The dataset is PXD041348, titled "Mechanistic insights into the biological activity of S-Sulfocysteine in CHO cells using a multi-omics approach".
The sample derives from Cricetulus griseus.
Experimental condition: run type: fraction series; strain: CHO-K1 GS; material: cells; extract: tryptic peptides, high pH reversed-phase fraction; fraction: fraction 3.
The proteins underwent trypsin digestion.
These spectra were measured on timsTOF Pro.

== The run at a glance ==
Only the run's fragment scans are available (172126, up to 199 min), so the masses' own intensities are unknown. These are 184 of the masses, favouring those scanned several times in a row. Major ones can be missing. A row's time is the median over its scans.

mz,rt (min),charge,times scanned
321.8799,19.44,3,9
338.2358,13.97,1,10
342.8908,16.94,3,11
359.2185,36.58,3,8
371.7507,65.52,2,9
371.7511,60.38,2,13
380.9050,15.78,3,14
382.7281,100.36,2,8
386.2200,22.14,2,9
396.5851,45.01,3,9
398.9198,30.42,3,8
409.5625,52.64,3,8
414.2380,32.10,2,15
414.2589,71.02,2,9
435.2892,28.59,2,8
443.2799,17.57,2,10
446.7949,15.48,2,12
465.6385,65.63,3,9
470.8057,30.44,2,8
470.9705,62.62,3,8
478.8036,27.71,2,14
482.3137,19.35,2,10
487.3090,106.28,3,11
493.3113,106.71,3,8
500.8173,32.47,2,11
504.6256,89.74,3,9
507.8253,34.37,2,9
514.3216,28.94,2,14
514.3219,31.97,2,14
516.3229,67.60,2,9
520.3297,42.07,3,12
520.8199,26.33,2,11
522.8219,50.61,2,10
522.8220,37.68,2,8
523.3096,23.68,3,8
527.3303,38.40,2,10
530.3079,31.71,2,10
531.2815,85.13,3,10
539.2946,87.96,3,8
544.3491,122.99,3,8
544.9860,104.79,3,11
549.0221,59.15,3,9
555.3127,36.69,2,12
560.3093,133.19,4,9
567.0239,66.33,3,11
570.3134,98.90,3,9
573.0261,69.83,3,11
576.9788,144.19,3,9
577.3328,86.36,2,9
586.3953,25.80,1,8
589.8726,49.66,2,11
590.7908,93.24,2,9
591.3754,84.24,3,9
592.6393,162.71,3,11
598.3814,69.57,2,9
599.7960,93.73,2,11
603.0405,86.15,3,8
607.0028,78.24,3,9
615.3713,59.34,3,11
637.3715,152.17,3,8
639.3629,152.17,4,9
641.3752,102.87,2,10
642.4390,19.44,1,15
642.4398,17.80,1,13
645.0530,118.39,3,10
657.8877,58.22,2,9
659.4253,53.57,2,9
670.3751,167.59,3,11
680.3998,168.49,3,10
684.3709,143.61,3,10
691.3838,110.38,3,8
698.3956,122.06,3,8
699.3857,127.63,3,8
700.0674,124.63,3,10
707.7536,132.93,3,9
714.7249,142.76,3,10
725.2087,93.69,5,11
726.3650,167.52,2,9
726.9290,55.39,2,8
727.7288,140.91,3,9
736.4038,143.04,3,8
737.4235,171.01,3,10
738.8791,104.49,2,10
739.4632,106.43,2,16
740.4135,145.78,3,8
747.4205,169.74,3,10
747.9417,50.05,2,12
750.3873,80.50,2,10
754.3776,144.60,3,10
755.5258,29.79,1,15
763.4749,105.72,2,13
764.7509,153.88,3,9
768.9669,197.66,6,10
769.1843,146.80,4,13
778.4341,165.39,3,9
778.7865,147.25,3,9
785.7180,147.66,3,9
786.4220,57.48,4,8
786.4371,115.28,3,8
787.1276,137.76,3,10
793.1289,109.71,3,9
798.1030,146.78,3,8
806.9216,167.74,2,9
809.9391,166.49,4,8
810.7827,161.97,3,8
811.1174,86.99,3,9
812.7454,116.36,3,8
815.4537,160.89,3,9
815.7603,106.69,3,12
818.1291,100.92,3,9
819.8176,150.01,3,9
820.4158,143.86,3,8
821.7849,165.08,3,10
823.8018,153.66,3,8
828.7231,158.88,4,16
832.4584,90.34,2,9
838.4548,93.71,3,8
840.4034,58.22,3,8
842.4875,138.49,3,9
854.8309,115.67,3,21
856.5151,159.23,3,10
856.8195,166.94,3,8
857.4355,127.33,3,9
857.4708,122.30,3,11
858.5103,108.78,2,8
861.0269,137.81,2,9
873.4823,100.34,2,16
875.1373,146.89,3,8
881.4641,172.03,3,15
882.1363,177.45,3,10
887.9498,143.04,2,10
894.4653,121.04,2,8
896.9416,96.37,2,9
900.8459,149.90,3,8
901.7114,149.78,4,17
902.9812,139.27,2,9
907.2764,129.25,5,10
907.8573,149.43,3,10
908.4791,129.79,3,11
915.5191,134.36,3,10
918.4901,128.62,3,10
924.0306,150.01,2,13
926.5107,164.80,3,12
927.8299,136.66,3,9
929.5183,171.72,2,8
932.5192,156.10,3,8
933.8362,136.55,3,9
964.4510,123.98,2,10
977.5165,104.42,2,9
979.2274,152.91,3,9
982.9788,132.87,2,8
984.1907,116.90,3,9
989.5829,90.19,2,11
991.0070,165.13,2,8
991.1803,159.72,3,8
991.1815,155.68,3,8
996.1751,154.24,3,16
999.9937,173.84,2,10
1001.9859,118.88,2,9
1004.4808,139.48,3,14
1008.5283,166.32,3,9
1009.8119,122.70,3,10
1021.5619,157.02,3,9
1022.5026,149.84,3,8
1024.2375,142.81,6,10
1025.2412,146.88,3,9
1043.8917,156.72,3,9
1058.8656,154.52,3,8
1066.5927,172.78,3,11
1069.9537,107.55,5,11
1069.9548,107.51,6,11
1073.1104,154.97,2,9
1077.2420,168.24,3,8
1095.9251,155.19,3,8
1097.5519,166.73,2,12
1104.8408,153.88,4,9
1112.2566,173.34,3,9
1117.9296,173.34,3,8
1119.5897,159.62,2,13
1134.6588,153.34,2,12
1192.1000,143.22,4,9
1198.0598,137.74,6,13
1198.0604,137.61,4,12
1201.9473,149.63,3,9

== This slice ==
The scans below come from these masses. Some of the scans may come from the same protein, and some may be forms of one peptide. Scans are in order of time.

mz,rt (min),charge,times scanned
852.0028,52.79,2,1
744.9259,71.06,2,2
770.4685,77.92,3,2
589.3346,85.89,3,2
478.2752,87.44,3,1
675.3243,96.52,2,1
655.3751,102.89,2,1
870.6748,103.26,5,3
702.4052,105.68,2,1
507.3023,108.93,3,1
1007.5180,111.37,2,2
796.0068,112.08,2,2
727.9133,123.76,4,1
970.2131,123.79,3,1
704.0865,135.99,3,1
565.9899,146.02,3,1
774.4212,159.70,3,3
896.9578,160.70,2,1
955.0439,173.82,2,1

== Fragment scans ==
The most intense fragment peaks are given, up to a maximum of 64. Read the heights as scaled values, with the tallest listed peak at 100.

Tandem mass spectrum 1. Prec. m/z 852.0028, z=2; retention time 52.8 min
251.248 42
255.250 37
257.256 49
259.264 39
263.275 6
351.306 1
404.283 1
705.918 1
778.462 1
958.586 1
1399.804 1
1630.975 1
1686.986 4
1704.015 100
Assigned peaks: none
Ranking: not identified

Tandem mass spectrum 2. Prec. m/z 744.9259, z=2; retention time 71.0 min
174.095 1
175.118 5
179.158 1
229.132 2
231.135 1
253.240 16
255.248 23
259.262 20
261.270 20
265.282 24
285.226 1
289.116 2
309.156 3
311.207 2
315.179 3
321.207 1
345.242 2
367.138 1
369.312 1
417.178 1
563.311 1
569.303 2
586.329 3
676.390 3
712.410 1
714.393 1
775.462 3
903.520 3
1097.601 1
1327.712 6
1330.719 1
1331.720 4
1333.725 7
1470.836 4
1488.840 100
Assigned peaks: 175.118 = y1, 563.311 = b4, 569.303 = y6-NH3, 586.329 = y6, 676.390 = b5, 714.393 = y7, 775.462 = b6, 903.520 = b7, 1097.601 = y12, 1488.840 = p
Ranking:
1) [+304.2071]-SGGGLVQPGGSLR, very likely

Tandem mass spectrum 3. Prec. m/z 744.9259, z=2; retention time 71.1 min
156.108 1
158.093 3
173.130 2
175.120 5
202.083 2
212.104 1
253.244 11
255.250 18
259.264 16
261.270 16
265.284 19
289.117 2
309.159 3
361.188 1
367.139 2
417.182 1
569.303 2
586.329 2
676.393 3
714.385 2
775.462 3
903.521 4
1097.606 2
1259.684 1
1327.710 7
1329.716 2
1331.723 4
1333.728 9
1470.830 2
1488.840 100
Same precursor as scan 2 and at about the same time. The peaks in common include that scan's b5, b6, b7, y1, y6, y7 and y12.
Assigned peaks: 158.093 = y1-NH3, 175.120 = y1, 569.303 = y6-NH3, 586.329 = y6, 676.393 = b5, 714.385 = y7, 775.462 = b6, 903.521 = b7, 1097.606 = y12, 1488.840 = p
Ranking:
1) [+304.2071]-SGGGLVQPGGSLR, very likely

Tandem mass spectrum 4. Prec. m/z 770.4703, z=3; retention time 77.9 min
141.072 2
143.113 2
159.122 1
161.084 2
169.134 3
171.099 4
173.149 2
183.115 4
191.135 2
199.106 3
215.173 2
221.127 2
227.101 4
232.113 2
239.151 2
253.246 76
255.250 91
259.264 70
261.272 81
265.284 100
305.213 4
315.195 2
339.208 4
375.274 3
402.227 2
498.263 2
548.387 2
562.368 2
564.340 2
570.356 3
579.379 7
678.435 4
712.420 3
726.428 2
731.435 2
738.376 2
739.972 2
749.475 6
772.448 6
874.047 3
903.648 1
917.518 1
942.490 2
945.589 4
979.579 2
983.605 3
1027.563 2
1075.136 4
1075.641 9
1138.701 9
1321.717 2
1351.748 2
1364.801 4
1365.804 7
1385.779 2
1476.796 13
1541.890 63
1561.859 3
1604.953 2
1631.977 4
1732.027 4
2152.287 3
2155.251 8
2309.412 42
Assigned peaks: 305.213 = tag ion, 564.340 = b3, 579.379 = y2, 678.435 = y3, 731.435 = b9++, 749.475 = y4, 772.448 = b10-NH3++, 945.589 = y6, 1138.701 = b6, 1364.801 = b8, 1365.804 = b8 iso1, 1631.977 = b11, 2309.412 = p
Ranking:
1) [+304.2071]-ASTAAK[+304.2071]PEPVAVQK[+304.2071], very likely
Source protein: PDZ and LIM domain 5 (Pdlim5, A0A8C2N4Q4)

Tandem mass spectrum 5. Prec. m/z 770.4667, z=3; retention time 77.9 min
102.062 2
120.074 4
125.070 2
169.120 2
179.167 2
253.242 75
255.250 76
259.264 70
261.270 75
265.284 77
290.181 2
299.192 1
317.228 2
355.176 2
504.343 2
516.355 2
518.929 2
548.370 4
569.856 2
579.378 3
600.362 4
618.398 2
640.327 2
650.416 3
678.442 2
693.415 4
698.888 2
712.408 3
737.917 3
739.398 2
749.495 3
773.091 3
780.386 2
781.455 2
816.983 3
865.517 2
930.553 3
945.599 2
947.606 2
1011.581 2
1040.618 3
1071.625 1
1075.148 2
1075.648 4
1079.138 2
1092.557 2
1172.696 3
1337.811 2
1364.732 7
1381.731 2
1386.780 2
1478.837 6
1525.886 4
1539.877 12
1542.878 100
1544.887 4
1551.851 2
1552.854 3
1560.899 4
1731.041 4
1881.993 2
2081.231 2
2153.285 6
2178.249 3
The same precursor as scan 4 and at about the same time. The peaks in common include that scan's y2, y3 and y6.
Assigned peaks: 569.856 = b6++, 579.378 = y2, 678.442 = y3, 749.495 = y4, 945.599 = y6, 1560.899 = b10, 1731.041 = b12
Ranking:
1) [+304.2071]-ASTAAK[+304.2071]PEPVAVQK[+304.2071], very likely
Source protein: PDZ and LIM domain 5 (Pdlim5, A0A8C2N4Q4)

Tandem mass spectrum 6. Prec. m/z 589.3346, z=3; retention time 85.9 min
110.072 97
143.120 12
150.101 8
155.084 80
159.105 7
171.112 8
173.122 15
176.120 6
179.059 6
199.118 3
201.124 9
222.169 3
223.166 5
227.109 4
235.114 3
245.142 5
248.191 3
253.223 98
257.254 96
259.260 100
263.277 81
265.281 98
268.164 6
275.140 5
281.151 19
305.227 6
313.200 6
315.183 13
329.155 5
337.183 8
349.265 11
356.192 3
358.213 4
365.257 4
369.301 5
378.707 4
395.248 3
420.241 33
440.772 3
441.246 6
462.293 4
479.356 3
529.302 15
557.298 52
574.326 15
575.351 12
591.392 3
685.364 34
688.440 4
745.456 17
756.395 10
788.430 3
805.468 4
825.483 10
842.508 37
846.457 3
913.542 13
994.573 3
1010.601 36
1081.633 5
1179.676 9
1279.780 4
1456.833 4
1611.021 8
Assigned peaks: 110.072 = immonium H, 268.164 = internal PGL, 358.213 = y3-NH3, 378.707 = b4++, 420.241 = b1, 529.302 = a2, 557.298 = b2, 575.351 = y5, 685.364 = b3, 688.440 = y6, 745.456 = y7, 756.395 = b4, 825.483 = y8-NH3, 842.508 = y8, 913.542 = y9, 1010.601 = y10, 1081.633 = y11
Ranking:
1) [+304.2071]-DHQAPAPGLLSLSR, near certain
Source protein: Superkiller complex protein 2 (Skiv2l, A0A9J7H9J6)

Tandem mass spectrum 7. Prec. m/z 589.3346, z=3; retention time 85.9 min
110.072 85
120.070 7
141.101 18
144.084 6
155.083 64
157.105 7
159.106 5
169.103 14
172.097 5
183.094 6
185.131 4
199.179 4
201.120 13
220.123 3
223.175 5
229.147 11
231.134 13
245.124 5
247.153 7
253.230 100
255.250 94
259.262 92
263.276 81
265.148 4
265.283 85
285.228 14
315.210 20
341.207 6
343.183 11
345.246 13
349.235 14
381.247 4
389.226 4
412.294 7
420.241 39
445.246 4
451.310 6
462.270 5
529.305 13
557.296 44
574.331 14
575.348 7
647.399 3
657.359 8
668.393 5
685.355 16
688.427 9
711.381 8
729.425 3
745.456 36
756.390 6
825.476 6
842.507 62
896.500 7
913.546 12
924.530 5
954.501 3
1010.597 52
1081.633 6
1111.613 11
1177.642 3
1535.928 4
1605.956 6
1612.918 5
Same precursor as scan 6 and at about the same time. The peaks in common include that scan's b4, y5, y6, y7, y8, y9, y10 and y11.
Assigned peaks: 110.072 = immonium H, 245.124 = y2-NH3, 343.183 = b3++, 381.247 = internal PGLL, 420.241 = b1, 445.246 = y4-NH3, 462.270 = y4, 529.305 = a2, 557.296 = b2, 575.348 = y5, 657.359 = a3, 685.355 = b3, 688.427 = y6, 745.456 = y7, 756.390 = b4, 825.476 = y8-NH3, 842.507 = y8, 913.546 = y9, 1010.597 = y10, 1081.633 = y11
Ranking:
1) [+304.2071]-DHQAPAPGLLSLSR, near certain
Source protein: Superkiller complex protein 2 (Skiv2l, A0A9J7H9J6)

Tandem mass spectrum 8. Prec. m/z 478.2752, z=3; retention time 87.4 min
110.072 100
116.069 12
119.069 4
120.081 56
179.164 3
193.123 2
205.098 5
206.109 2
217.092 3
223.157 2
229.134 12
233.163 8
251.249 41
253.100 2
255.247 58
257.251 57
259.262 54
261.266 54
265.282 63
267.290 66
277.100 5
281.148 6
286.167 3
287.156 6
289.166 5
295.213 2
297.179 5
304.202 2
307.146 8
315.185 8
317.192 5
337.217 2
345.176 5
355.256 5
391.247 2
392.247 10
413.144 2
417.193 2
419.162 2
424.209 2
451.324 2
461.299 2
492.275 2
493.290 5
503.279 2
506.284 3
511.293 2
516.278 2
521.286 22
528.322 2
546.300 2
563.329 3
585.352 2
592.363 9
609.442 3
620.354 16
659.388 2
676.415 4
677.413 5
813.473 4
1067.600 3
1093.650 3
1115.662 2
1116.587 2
Assigned peaks: 110.072 = immonium H, 120.081 = immonium F, 392.247 = b1, 493.290 = a2, 503.279 = b2-H2O, 521.286 = b2, 546.300 = y4-NH3, 563.329 = y4, 592.363 = a3, 620.354 = b3, 659.388 = y5-NH3, 676.415 = y5, 813.473 = y6
Ranking:
1) [+304.2071]-SEVHLFLQR, very likely
Source protein: Superkiller complex protein 2 (Skiv2l, A0A9J7H9J6)

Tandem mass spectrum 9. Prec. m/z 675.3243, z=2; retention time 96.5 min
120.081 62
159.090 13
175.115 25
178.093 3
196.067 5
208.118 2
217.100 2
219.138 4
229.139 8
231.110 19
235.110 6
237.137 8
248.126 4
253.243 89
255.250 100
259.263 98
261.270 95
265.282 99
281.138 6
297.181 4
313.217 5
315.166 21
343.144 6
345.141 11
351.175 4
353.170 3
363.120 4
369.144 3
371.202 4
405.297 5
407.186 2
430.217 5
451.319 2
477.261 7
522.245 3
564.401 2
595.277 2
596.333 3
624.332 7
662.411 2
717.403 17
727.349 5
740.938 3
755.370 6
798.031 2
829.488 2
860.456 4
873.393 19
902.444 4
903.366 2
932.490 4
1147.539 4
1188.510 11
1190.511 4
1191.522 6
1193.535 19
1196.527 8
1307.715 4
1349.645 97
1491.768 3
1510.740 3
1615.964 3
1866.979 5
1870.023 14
Assigned peaks: 120.081 = immonium F, 477.261 = b2, 595.277 = y5, 596.333 = a3, 624.332 = b3, 755.370 = b4, 873.393 = y7, 902.444 = b5, 1349.645 = p
Ranking:
1) [+304.2071]-GDFMFSADR, very likely
Source protein: Uracil phosphoribosyltransferase homolog (Uprt, A0A8C2LBP5)

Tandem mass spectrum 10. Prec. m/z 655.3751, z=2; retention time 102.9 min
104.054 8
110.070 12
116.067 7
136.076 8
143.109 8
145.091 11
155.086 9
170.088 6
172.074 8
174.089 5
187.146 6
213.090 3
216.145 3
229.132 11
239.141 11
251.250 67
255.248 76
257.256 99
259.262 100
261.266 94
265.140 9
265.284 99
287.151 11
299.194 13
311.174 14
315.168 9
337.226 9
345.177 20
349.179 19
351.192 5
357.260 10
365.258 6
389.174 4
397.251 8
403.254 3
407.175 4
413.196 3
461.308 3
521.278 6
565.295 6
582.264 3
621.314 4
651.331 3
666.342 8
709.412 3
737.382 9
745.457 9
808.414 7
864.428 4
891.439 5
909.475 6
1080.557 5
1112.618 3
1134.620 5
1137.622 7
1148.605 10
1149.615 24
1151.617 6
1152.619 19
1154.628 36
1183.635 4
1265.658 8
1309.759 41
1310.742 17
Assigned peaks: 104.054 = immonium M, 565.295 = b2, 666.342 = b3, 737.382 = b4, 745.457 = y7, 808.414 = b5, 891.439 = b6-H2O, 909.475 = b6
Ranking:
1) [+304.2071]-METAATLLR, very likely
Source protein: Superkiller complex protein 2 (Skiv2l, A0A9J7H9J6)

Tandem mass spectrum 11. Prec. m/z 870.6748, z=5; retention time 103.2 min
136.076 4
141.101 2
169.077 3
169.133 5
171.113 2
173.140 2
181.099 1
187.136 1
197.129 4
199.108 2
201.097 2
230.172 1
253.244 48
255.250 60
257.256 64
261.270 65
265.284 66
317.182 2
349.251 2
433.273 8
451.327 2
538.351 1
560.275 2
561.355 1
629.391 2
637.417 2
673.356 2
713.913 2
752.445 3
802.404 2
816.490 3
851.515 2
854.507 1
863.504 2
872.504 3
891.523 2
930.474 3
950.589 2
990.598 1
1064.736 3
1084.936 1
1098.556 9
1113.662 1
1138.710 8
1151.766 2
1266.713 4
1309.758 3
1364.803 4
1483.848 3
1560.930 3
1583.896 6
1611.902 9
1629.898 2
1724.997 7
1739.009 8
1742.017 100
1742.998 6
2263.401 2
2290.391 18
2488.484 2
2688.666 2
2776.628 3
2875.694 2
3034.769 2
Assigned peaks: 560.275 = y5, 561.355 = b6-NH3++, 673.356 = y6, 802.404 = y7, 816.490 = b11++, 930.474 = y8, 1098.556 = y10, 1138.710 = b6, 1364.803 = b8, 1560.930 = b10, 2776.628 = b19, 2875.694 = b20
Ranking:
1) [+304.2071]-ASTAAK[+304.2071]PEPVAVQK[+304.2071]PTVTSVC[+57.0215]SEPAQELAEGQR, very likely
Source protein: PDZ and LIM domain 5 (Pdlim5, A0A8C2N4Q4)

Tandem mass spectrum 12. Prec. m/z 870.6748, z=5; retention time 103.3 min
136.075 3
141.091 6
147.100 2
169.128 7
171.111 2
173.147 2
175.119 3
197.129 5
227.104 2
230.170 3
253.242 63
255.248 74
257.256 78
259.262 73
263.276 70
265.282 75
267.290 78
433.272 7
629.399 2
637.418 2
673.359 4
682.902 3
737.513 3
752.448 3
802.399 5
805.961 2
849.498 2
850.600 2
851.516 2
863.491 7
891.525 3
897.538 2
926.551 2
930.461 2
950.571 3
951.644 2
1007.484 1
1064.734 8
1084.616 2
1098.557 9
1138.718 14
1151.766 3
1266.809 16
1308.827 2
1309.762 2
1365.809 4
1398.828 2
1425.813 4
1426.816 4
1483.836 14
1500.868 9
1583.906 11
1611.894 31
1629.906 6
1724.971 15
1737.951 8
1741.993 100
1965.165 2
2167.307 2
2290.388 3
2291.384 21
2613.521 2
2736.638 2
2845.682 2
Same precursor as scan 11 and at about the same time. The peaks in common include that scan's b6, y6, y7, y8 and y10.
Assigned peaks: 175.119 = y1, 673.359 = y6, 682.902 = b8++, 802.399 = y7, 930.461 = y8, 1084.616 = b23+++, 1098.557 = y10, 1138.718 = b6, 2291.384 = b14
Ranking:
1) [+304.2071]-ASTAAK[+304.2071]PEPVAVQK[+304.2071]PTVTSVC[+57.0215]SEPAQELAEGQR, very likely
Source protein: PDZ and LIM domain 5 (Pdlim5, A0A8C2N4Q4)

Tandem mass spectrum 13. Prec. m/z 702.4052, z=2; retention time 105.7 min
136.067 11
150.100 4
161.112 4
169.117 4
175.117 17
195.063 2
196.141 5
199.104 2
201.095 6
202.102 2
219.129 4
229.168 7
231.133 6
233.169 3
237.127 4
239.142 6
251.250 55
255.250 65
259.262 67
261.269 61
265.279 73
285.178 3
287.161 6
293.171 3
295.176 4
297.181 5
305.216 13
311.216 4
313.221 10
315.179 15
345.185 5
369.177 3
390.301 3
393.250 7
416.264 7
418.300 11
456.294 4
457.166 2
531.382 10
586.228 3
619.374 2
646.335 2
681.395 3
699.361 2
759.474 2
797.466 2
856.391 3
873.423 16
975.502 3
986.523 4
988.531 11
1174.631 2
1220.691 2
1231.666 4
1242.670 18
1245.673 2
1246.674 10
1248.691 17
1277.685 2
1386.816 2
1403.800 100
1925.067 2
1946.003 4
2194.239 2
Assigned peaks: 175.117 = y1, 305.216 = tag ion, 390.301 = a1, 416.264 = y3, 418.300 = b1, 531.382 = b2, 759.474 = b4, 856.391 = y7-NH3, 873.423 = y7, 986.523 = y8, 988.531 = b6, 1403.800 = p
Ranking:
1) [+304.2071]-LLPMNDQIR, very likely
Source protein: Uracil phosphoribosyltransferase homolog (Uprt, A0A8C2LBP5)

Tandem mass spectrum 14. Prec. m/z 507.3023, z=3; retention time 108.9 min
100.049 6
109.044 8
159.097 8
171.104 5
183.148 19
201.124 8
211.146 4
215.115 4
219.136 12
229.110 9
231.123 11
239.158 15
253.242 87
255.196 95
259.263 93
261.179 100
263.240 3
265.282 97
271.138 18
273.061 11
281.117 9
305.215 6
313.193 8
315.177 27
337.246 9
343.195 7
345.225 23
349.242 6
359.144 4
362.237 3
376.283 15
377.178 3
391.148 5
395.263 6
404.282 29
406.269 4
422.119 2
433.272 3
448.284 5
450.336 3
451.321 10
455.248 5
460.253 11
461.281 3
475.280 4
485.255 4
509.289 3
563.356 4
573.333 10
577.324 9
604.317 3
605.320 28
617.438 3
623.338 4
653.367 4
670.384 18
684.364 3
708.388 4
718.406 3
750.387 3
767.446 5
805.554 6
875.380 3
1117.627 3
Assigned peaks: none
Ranking: unidentified

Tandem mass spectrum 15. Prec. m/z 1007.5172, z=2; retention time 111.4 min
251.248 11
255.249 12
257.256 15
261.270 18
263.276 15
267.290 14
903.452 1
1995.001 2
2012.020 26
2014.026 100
Assigned peaks: 903.452 = y4, 2014.026 = p
Ranking:
1) [+304.2071]-GALYC[+57.0215]ELC[+57.0215]YEK[+304.2071], toss-up
Source protein: PDZ and LIM domain 5 (Pdlim5, A0A8C2N4Q4), if the peptide is right

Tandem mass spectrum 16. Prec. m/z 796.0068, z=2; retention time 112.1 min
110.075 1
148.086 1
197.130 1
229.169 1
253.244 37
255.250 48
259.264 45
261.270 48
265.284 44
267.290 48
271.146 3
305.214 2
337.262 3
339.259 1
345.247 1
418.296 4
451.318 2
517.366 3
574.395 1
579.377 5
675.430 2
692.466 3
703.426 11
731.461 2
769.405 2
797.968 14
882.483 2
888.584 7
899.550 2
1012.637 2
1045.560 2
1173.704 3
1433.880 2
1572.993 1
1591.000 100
Assigned peaks: 305.214 = tag ion, 418.296 = b1, 451.318 = y1, 517.366 = b2, 574.395 = b3, 579.377 = y3, 675.430 = y4-NH3, 692.466 = y4, 703.426 = b4, 888.584 = y6, 899.550 = b6, 1012.637 = b7, 1173.704 = y9, 1591.000 = p
Ranking:
1) [+304.2071]-LVGEPVLGAK[+304.2071], very likely
Source protein: Superkiller complex protein 2 (Skiv2l, A0A9J7H9J6)

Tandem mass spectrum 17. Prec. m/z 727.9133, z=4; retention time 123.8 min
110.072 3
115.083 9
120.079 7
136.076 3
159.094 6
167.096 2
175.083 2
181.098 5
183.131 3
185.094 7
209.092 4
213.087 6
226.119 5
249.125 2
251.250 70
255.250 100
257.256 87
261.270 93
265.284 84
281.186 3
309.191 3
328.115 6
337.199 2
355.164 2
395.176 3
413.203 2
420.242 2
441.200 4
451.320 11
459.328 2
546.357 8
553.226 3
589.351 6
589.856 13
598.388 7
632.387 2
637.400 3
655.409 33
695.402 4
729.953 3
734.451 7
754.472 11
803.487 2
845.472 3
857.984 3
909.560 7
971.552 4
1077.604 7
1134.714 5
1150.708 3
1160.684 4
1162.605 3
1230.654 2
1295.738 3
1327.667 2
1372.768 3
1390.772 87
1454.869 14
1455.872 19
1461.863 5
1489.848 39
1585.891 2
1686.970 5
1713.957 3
Assigned peaks: 120.079 = immonium F, 226.119 = internal GPA, 328.115 = internal PDD, 413.203 = internal TPDV, 420.242 = b1, 441.200 = internal PDDL, 451.320 = y1, 553.226 = internal PQPDD, 589.856 = b6++, 598.388 = y2, 637.400 = y3-H2O, 655.409 = y3, 754.472 = y4, 857.984 = b11++, 909.560 = b3, 1160.684 = b6-H2O, 1372.768 = b8-H2O, 1390.772 = b8, 1461.863 = a9, 1489.848 = b9
Ranking:
1) [+304.2071]-DK[+304.2071]GPATPDVPQPDDLVGFK[+304.2071], near certain
Source protein: Superkiller complex protein 2 (Skiv2l, A0A9J7H9J6)

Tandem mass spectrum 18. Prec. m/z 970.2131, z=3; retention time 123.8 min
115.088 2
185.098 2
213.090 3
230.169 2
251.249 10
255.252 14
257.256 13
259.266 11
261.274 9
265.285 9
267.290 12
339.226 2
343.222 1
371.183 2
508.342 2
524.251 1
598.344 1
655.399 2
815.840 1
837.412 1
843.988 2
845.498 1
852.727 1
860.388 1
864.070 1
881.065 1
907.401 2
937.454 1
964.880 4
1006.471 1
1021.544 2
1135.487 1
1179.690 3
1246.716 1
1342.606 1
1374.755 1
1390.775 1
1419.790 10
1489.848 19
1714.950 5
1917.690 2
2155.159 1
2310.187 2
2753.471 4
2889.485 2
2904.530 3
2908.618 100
The same neutral mass as scan 17, in a different charge state and at about the same time. Recurring here: scan 17's b8, b9 and y3.
Assigned peaks: 655.399 = y3, 1021.544 = b14++, 1390.775 = b8, 1419.790 = y10, 1489.848 = b9, 1714.950 = b11, 2155.159 = b15, 2908.618 = p
Ranking:
1) [+304.2071]-DK[+304.2071]GPATPDVPQPDDLVGFK[+304.2071], very likely
Source protein: Superkiller complex protein 2 (Skiv2l, A0A9J7H9J6)

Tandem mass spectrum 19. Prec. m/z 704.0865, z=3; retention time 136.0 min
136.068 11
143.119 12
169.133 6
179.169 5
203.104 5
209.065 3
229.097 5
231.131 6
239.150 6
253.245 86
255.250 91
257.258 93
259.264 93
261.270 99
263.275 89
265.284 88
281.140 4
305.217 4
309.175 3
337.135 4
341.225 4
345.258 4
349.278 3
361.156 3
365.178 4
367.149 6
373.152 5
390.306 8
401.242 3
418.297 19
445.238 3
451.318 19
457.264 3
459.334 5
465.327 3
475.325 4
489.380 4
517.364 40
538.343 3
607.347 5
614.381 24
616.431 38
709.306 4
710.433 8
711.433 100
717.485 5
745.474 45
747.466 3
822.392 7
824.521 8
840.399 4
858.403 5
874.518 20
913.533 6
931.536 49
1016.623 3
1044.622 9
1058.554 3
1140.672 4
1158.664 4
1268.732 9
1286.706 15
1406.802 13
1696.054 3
Assigned peaks: 390.306 = a1, 418.297 = b1, 451.318 = y1, 517.364 = b2, 614.381 = y2, 616.431 = b3, 711.433 = y3, 717.485 = a4, 745.474 = b4, 824.521 = y4, 874.518 = b5, 913.533 = b6-H2O, 931.536 = b6, 1016.623 = a7, 1044.622 = b7, 1158.664 = b8
Ranking:
1) [+304.2071]-LVVEEGLNQLPYK[+304.2071], near certain
Source protein: Uracil phosphoribosyltransferase homolog (Uprt, A0A8C2LBP5)

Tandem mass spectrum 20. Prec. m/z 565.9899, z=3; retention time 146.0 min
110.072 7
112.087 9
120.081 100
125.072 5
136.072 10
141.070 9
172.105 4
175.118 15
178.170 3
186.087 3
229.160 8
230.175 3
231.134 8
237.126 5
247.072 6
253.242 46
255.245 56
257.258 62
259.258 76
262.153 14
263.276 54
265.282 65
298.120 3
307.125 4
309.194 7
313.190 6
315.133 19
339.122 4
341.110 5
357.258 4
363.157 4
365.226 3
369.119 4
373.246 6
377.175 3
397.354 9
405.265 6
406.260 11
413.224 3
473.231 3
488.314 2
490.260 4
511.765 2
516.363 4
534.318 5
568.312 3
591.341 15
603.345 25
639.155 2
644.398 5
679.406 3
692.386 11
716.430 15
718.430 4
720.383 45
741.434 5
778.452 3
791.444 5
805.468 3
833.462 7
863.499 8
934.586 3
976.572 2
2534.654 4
Assigned peaks: 112.087 = immonium R-NH3, 120.081 = immonium F, 175.118 = y1, 262.153 = y2, 377.175 = y3, 406.260 = b1, 473.231 = y4-NH3, 490.260 = y4, 534.318 = b2, 591.341 = b3, 603.345 = y5, 692.386 = a4, 716.430 = y6, 720.383 = b4, 805.468 = a5, 833.462 = b5, 863.499 = y7, 976.572 = y8
Ranking:
1) [+304.2071]-TQGELFLLLDSR, near certain
Source protein: Superkiller complex protein 2 (Skiv2l, A0A9J7H9J6)

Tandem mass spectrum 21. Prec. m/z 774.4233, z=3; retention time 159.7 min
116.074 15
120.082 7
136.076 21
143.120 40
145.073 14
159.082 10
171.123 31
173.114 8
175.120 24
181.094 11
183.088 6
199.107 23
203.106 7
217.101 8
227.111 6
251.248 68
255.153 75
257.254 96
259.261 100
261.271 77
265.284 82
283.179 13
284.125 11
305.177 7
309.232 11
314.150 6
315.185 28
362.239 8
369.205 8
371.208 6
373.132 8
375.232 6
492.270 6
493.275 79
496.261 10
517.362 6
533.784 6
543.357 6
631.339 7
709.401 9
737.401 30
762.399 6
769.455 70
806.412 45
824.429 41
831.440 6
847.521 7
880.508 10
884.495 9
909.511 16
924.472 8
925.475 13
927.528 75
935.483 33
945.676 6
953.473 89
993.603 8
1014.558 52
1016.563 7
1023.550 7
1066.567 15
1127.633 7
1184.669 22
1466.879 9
Assigned peaks: 120.082 = immonium F, 175.120 = y1, 284.125 = internal PEG, 362.239 = b1, 493.275 = b2, 543.357 = y5, 709.401 = a4, 737.401 = b4, 769.455 = y7, 806.412 = b5-H2O, 824.429 = b5, 909.511 = y9-H2O, 925.475 = a6, 927.528 = y9, 953.473 = b6, 1014.558 = y10, 1066.567 = b7, 1127.633 = y11, 1184.669 = y12
Ranking:
1) [+304.2071]-GMPFSELAGLSGTPEGLVVR, near certain
Source protein: Superkiller complex protein 2 (Skiv2l, A0A9J7H9J6)

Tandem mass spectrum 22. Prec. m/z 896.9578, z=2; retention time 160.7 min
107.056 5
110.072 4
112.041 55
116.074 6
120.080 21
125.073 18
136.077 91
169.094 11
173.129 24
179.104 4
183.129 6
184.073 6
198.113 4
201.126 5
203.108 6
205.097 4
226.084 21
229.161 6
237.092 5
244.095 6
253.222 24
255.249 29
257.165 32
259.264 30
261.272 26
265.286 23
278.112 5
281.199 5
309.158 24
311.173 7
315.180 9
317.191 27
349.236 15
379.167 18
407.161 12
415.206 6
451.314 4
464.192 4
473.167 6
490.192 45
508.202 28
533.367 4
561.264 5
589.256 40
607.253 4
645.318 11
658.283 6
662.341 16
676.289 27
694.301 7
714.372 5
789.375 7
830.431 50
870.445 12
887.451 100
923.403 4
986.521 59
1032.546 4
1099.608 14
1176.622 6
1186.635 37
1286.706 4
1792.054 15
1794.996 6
Assigned peaks: 120.080 = immonium F, 136.077 = immonium Y, 205.097 = internal GF, 226.084 = b2-H2O, 244.095 = b2, 278.112 = internal NY, 379.167 = a3, 407.161 = b3, 490.192 = b4-H2O, 508.202 = b4, 589.256 = b5-H2O, 645.318 = y5-NH3, 662.341 = y5, 676.289 = b6-H2O, 694.301 = b6, 789.375 = b7-H2O, 830.431 = y7, 887.451 = y8, 986.521 = y9, 1099.608 = y10, 1186.635 = y11
Ranking:
1) [+42.0106]-SNYTVSLVGPAPWGFR, near certain
Source protein: PDZ and LIM domain 5 (Pdlim5, A0A8C2N4Q4)

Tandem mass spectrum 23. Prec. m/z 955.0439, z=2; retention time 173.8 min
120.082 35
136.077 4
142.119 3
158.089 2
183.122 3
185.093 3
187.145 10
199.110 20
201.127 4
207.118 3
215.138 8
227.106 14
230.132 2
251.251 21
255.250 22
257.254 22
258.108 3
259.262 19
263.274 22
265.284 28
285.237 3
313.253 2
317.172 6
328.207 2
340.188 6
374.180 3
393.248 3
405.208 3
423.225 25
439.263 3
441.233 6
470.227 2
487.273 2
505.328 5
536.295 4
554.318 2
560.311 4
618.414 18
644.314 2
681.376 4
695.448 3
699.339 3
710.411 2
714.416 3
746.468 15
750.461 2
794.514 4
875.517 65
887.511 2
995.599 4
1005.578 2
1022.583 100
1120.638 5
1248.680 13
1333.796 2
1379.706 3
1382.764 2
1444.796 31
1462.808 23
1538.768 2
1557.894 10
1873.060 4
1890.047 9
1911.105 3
Assigned peaks: 120.082 = immonium F, 187.145 = internal IT-CO, 215.138 = internal IT, 258.108 = internal QE, 340.188 = internal PEI, 441.233 = internal PEIT, 505.328 = b2, 554.318 = internal PEITI, 618.414 = b3, 746.468 = b4, 875.517 = b5, 887.511 = y8, 1022.583 = b6, 1248.680 = b8, 1444.796 = b10-H2O, 1462.808 = b10, 1557.894 = b11-H2O
Ranking:
1) [+304.2071]-SIIQEFPEITILTT, near certain
Source protein: Uracil phosphoribosyltransferase homolog (Uprt, A0A8C2LBP5)

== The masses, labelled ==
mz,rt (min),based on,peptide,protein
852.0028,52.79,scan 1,no label,-
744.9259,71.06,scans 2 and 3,[+304.2071]-SGGGLVQPGGSLR,-
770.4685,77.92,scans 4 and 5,[+304.2071]-ASTAAK[+304.2071]PEPVAVQK[+304.2071],Pdlim5
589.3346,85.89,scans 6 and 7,[+304.2071]-DHQAPAPGLLSLSR,Skiv2l
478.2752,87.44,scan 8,[+304.2071]-SEVHLFLQR,Skiv2l
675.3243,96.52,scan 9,[+304.2071]-GDFMFSADR,Uprt
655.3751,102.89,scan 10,[+304.2071]-METAATLLR,Skiv2l
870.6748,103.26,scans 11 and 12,[+304.2071]-ASTAAK[+304.2071]PEPVAVQK[+304.2071]PTVTSVC[+57.0215]SEPAQELAEGQR,Pdlim5
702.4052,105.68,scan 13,[+304.2071]-LLPMNDQIR,Uprt
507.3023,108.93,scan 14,no label,-
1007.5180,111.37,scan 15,[+304.2071]-GALYC[+57.0215]ELC[+57.0215]YEK[+304.2071] (uncertain),"Pdlim5, if the peptide is right"
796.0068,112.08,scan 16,[+304.2071]-LVGEPVLGAK[+304.2071],Skiv2l
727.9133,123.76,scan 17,[+304.2071]-DK[+304.2071]GPATPDVPQPDDLVGFK[+304.2071],Skiv2l
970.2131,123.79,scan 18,[+304.2071]-DK[+304.2071]GPATPDVPQPDDLVGFK[+304.2071],Skiv2l
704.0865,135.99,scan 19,[+304.2071]-LVVEEGLNQLPYK[+304.2071],Uprt
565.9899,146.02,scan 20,[+304.2071]-TQGELFLLLDSR,Skiv2l
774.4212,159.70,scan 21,[+304.2071]-GMPFSELAGLSGTPEGLVVR,Skiv2l
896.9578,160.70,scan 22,[+42.0106]-SNYTVSLVGPAPWGFR,Pdlim5
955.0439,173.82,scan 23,[+304.2071]-SIIQEFPEITILTT,Uprt

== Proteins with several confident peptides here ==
- Scans 4, 5, 11, 12 and 22: 3 peptides of PDZ and LIM domain 5 (Pdlim5, A0A8C2N4Q4). These scans cover residues 2-17 and 84-116 of its 615 residues. Scan 15 may belong here too.
- Scans 6, 7, 8, 10, 16, 17, 18, 20 and 21: 7 peptides of Superkiller complex protein 2 (Skiv2l, A0A9J7H9J6). These scans cover residues 200-213, 505-516, 604-612, 894-912, 1186-1205 and 1223-1241 of its 1253 residues.
- Scans 9, 13, 19 and 23: 4 peptides of Uracil phosphoribosyltransferase homolog (Uprt, A0A8C2LBP5). These scans cover residues 109-117, 131-139, 143-155 and 275-288 of its 306 residues.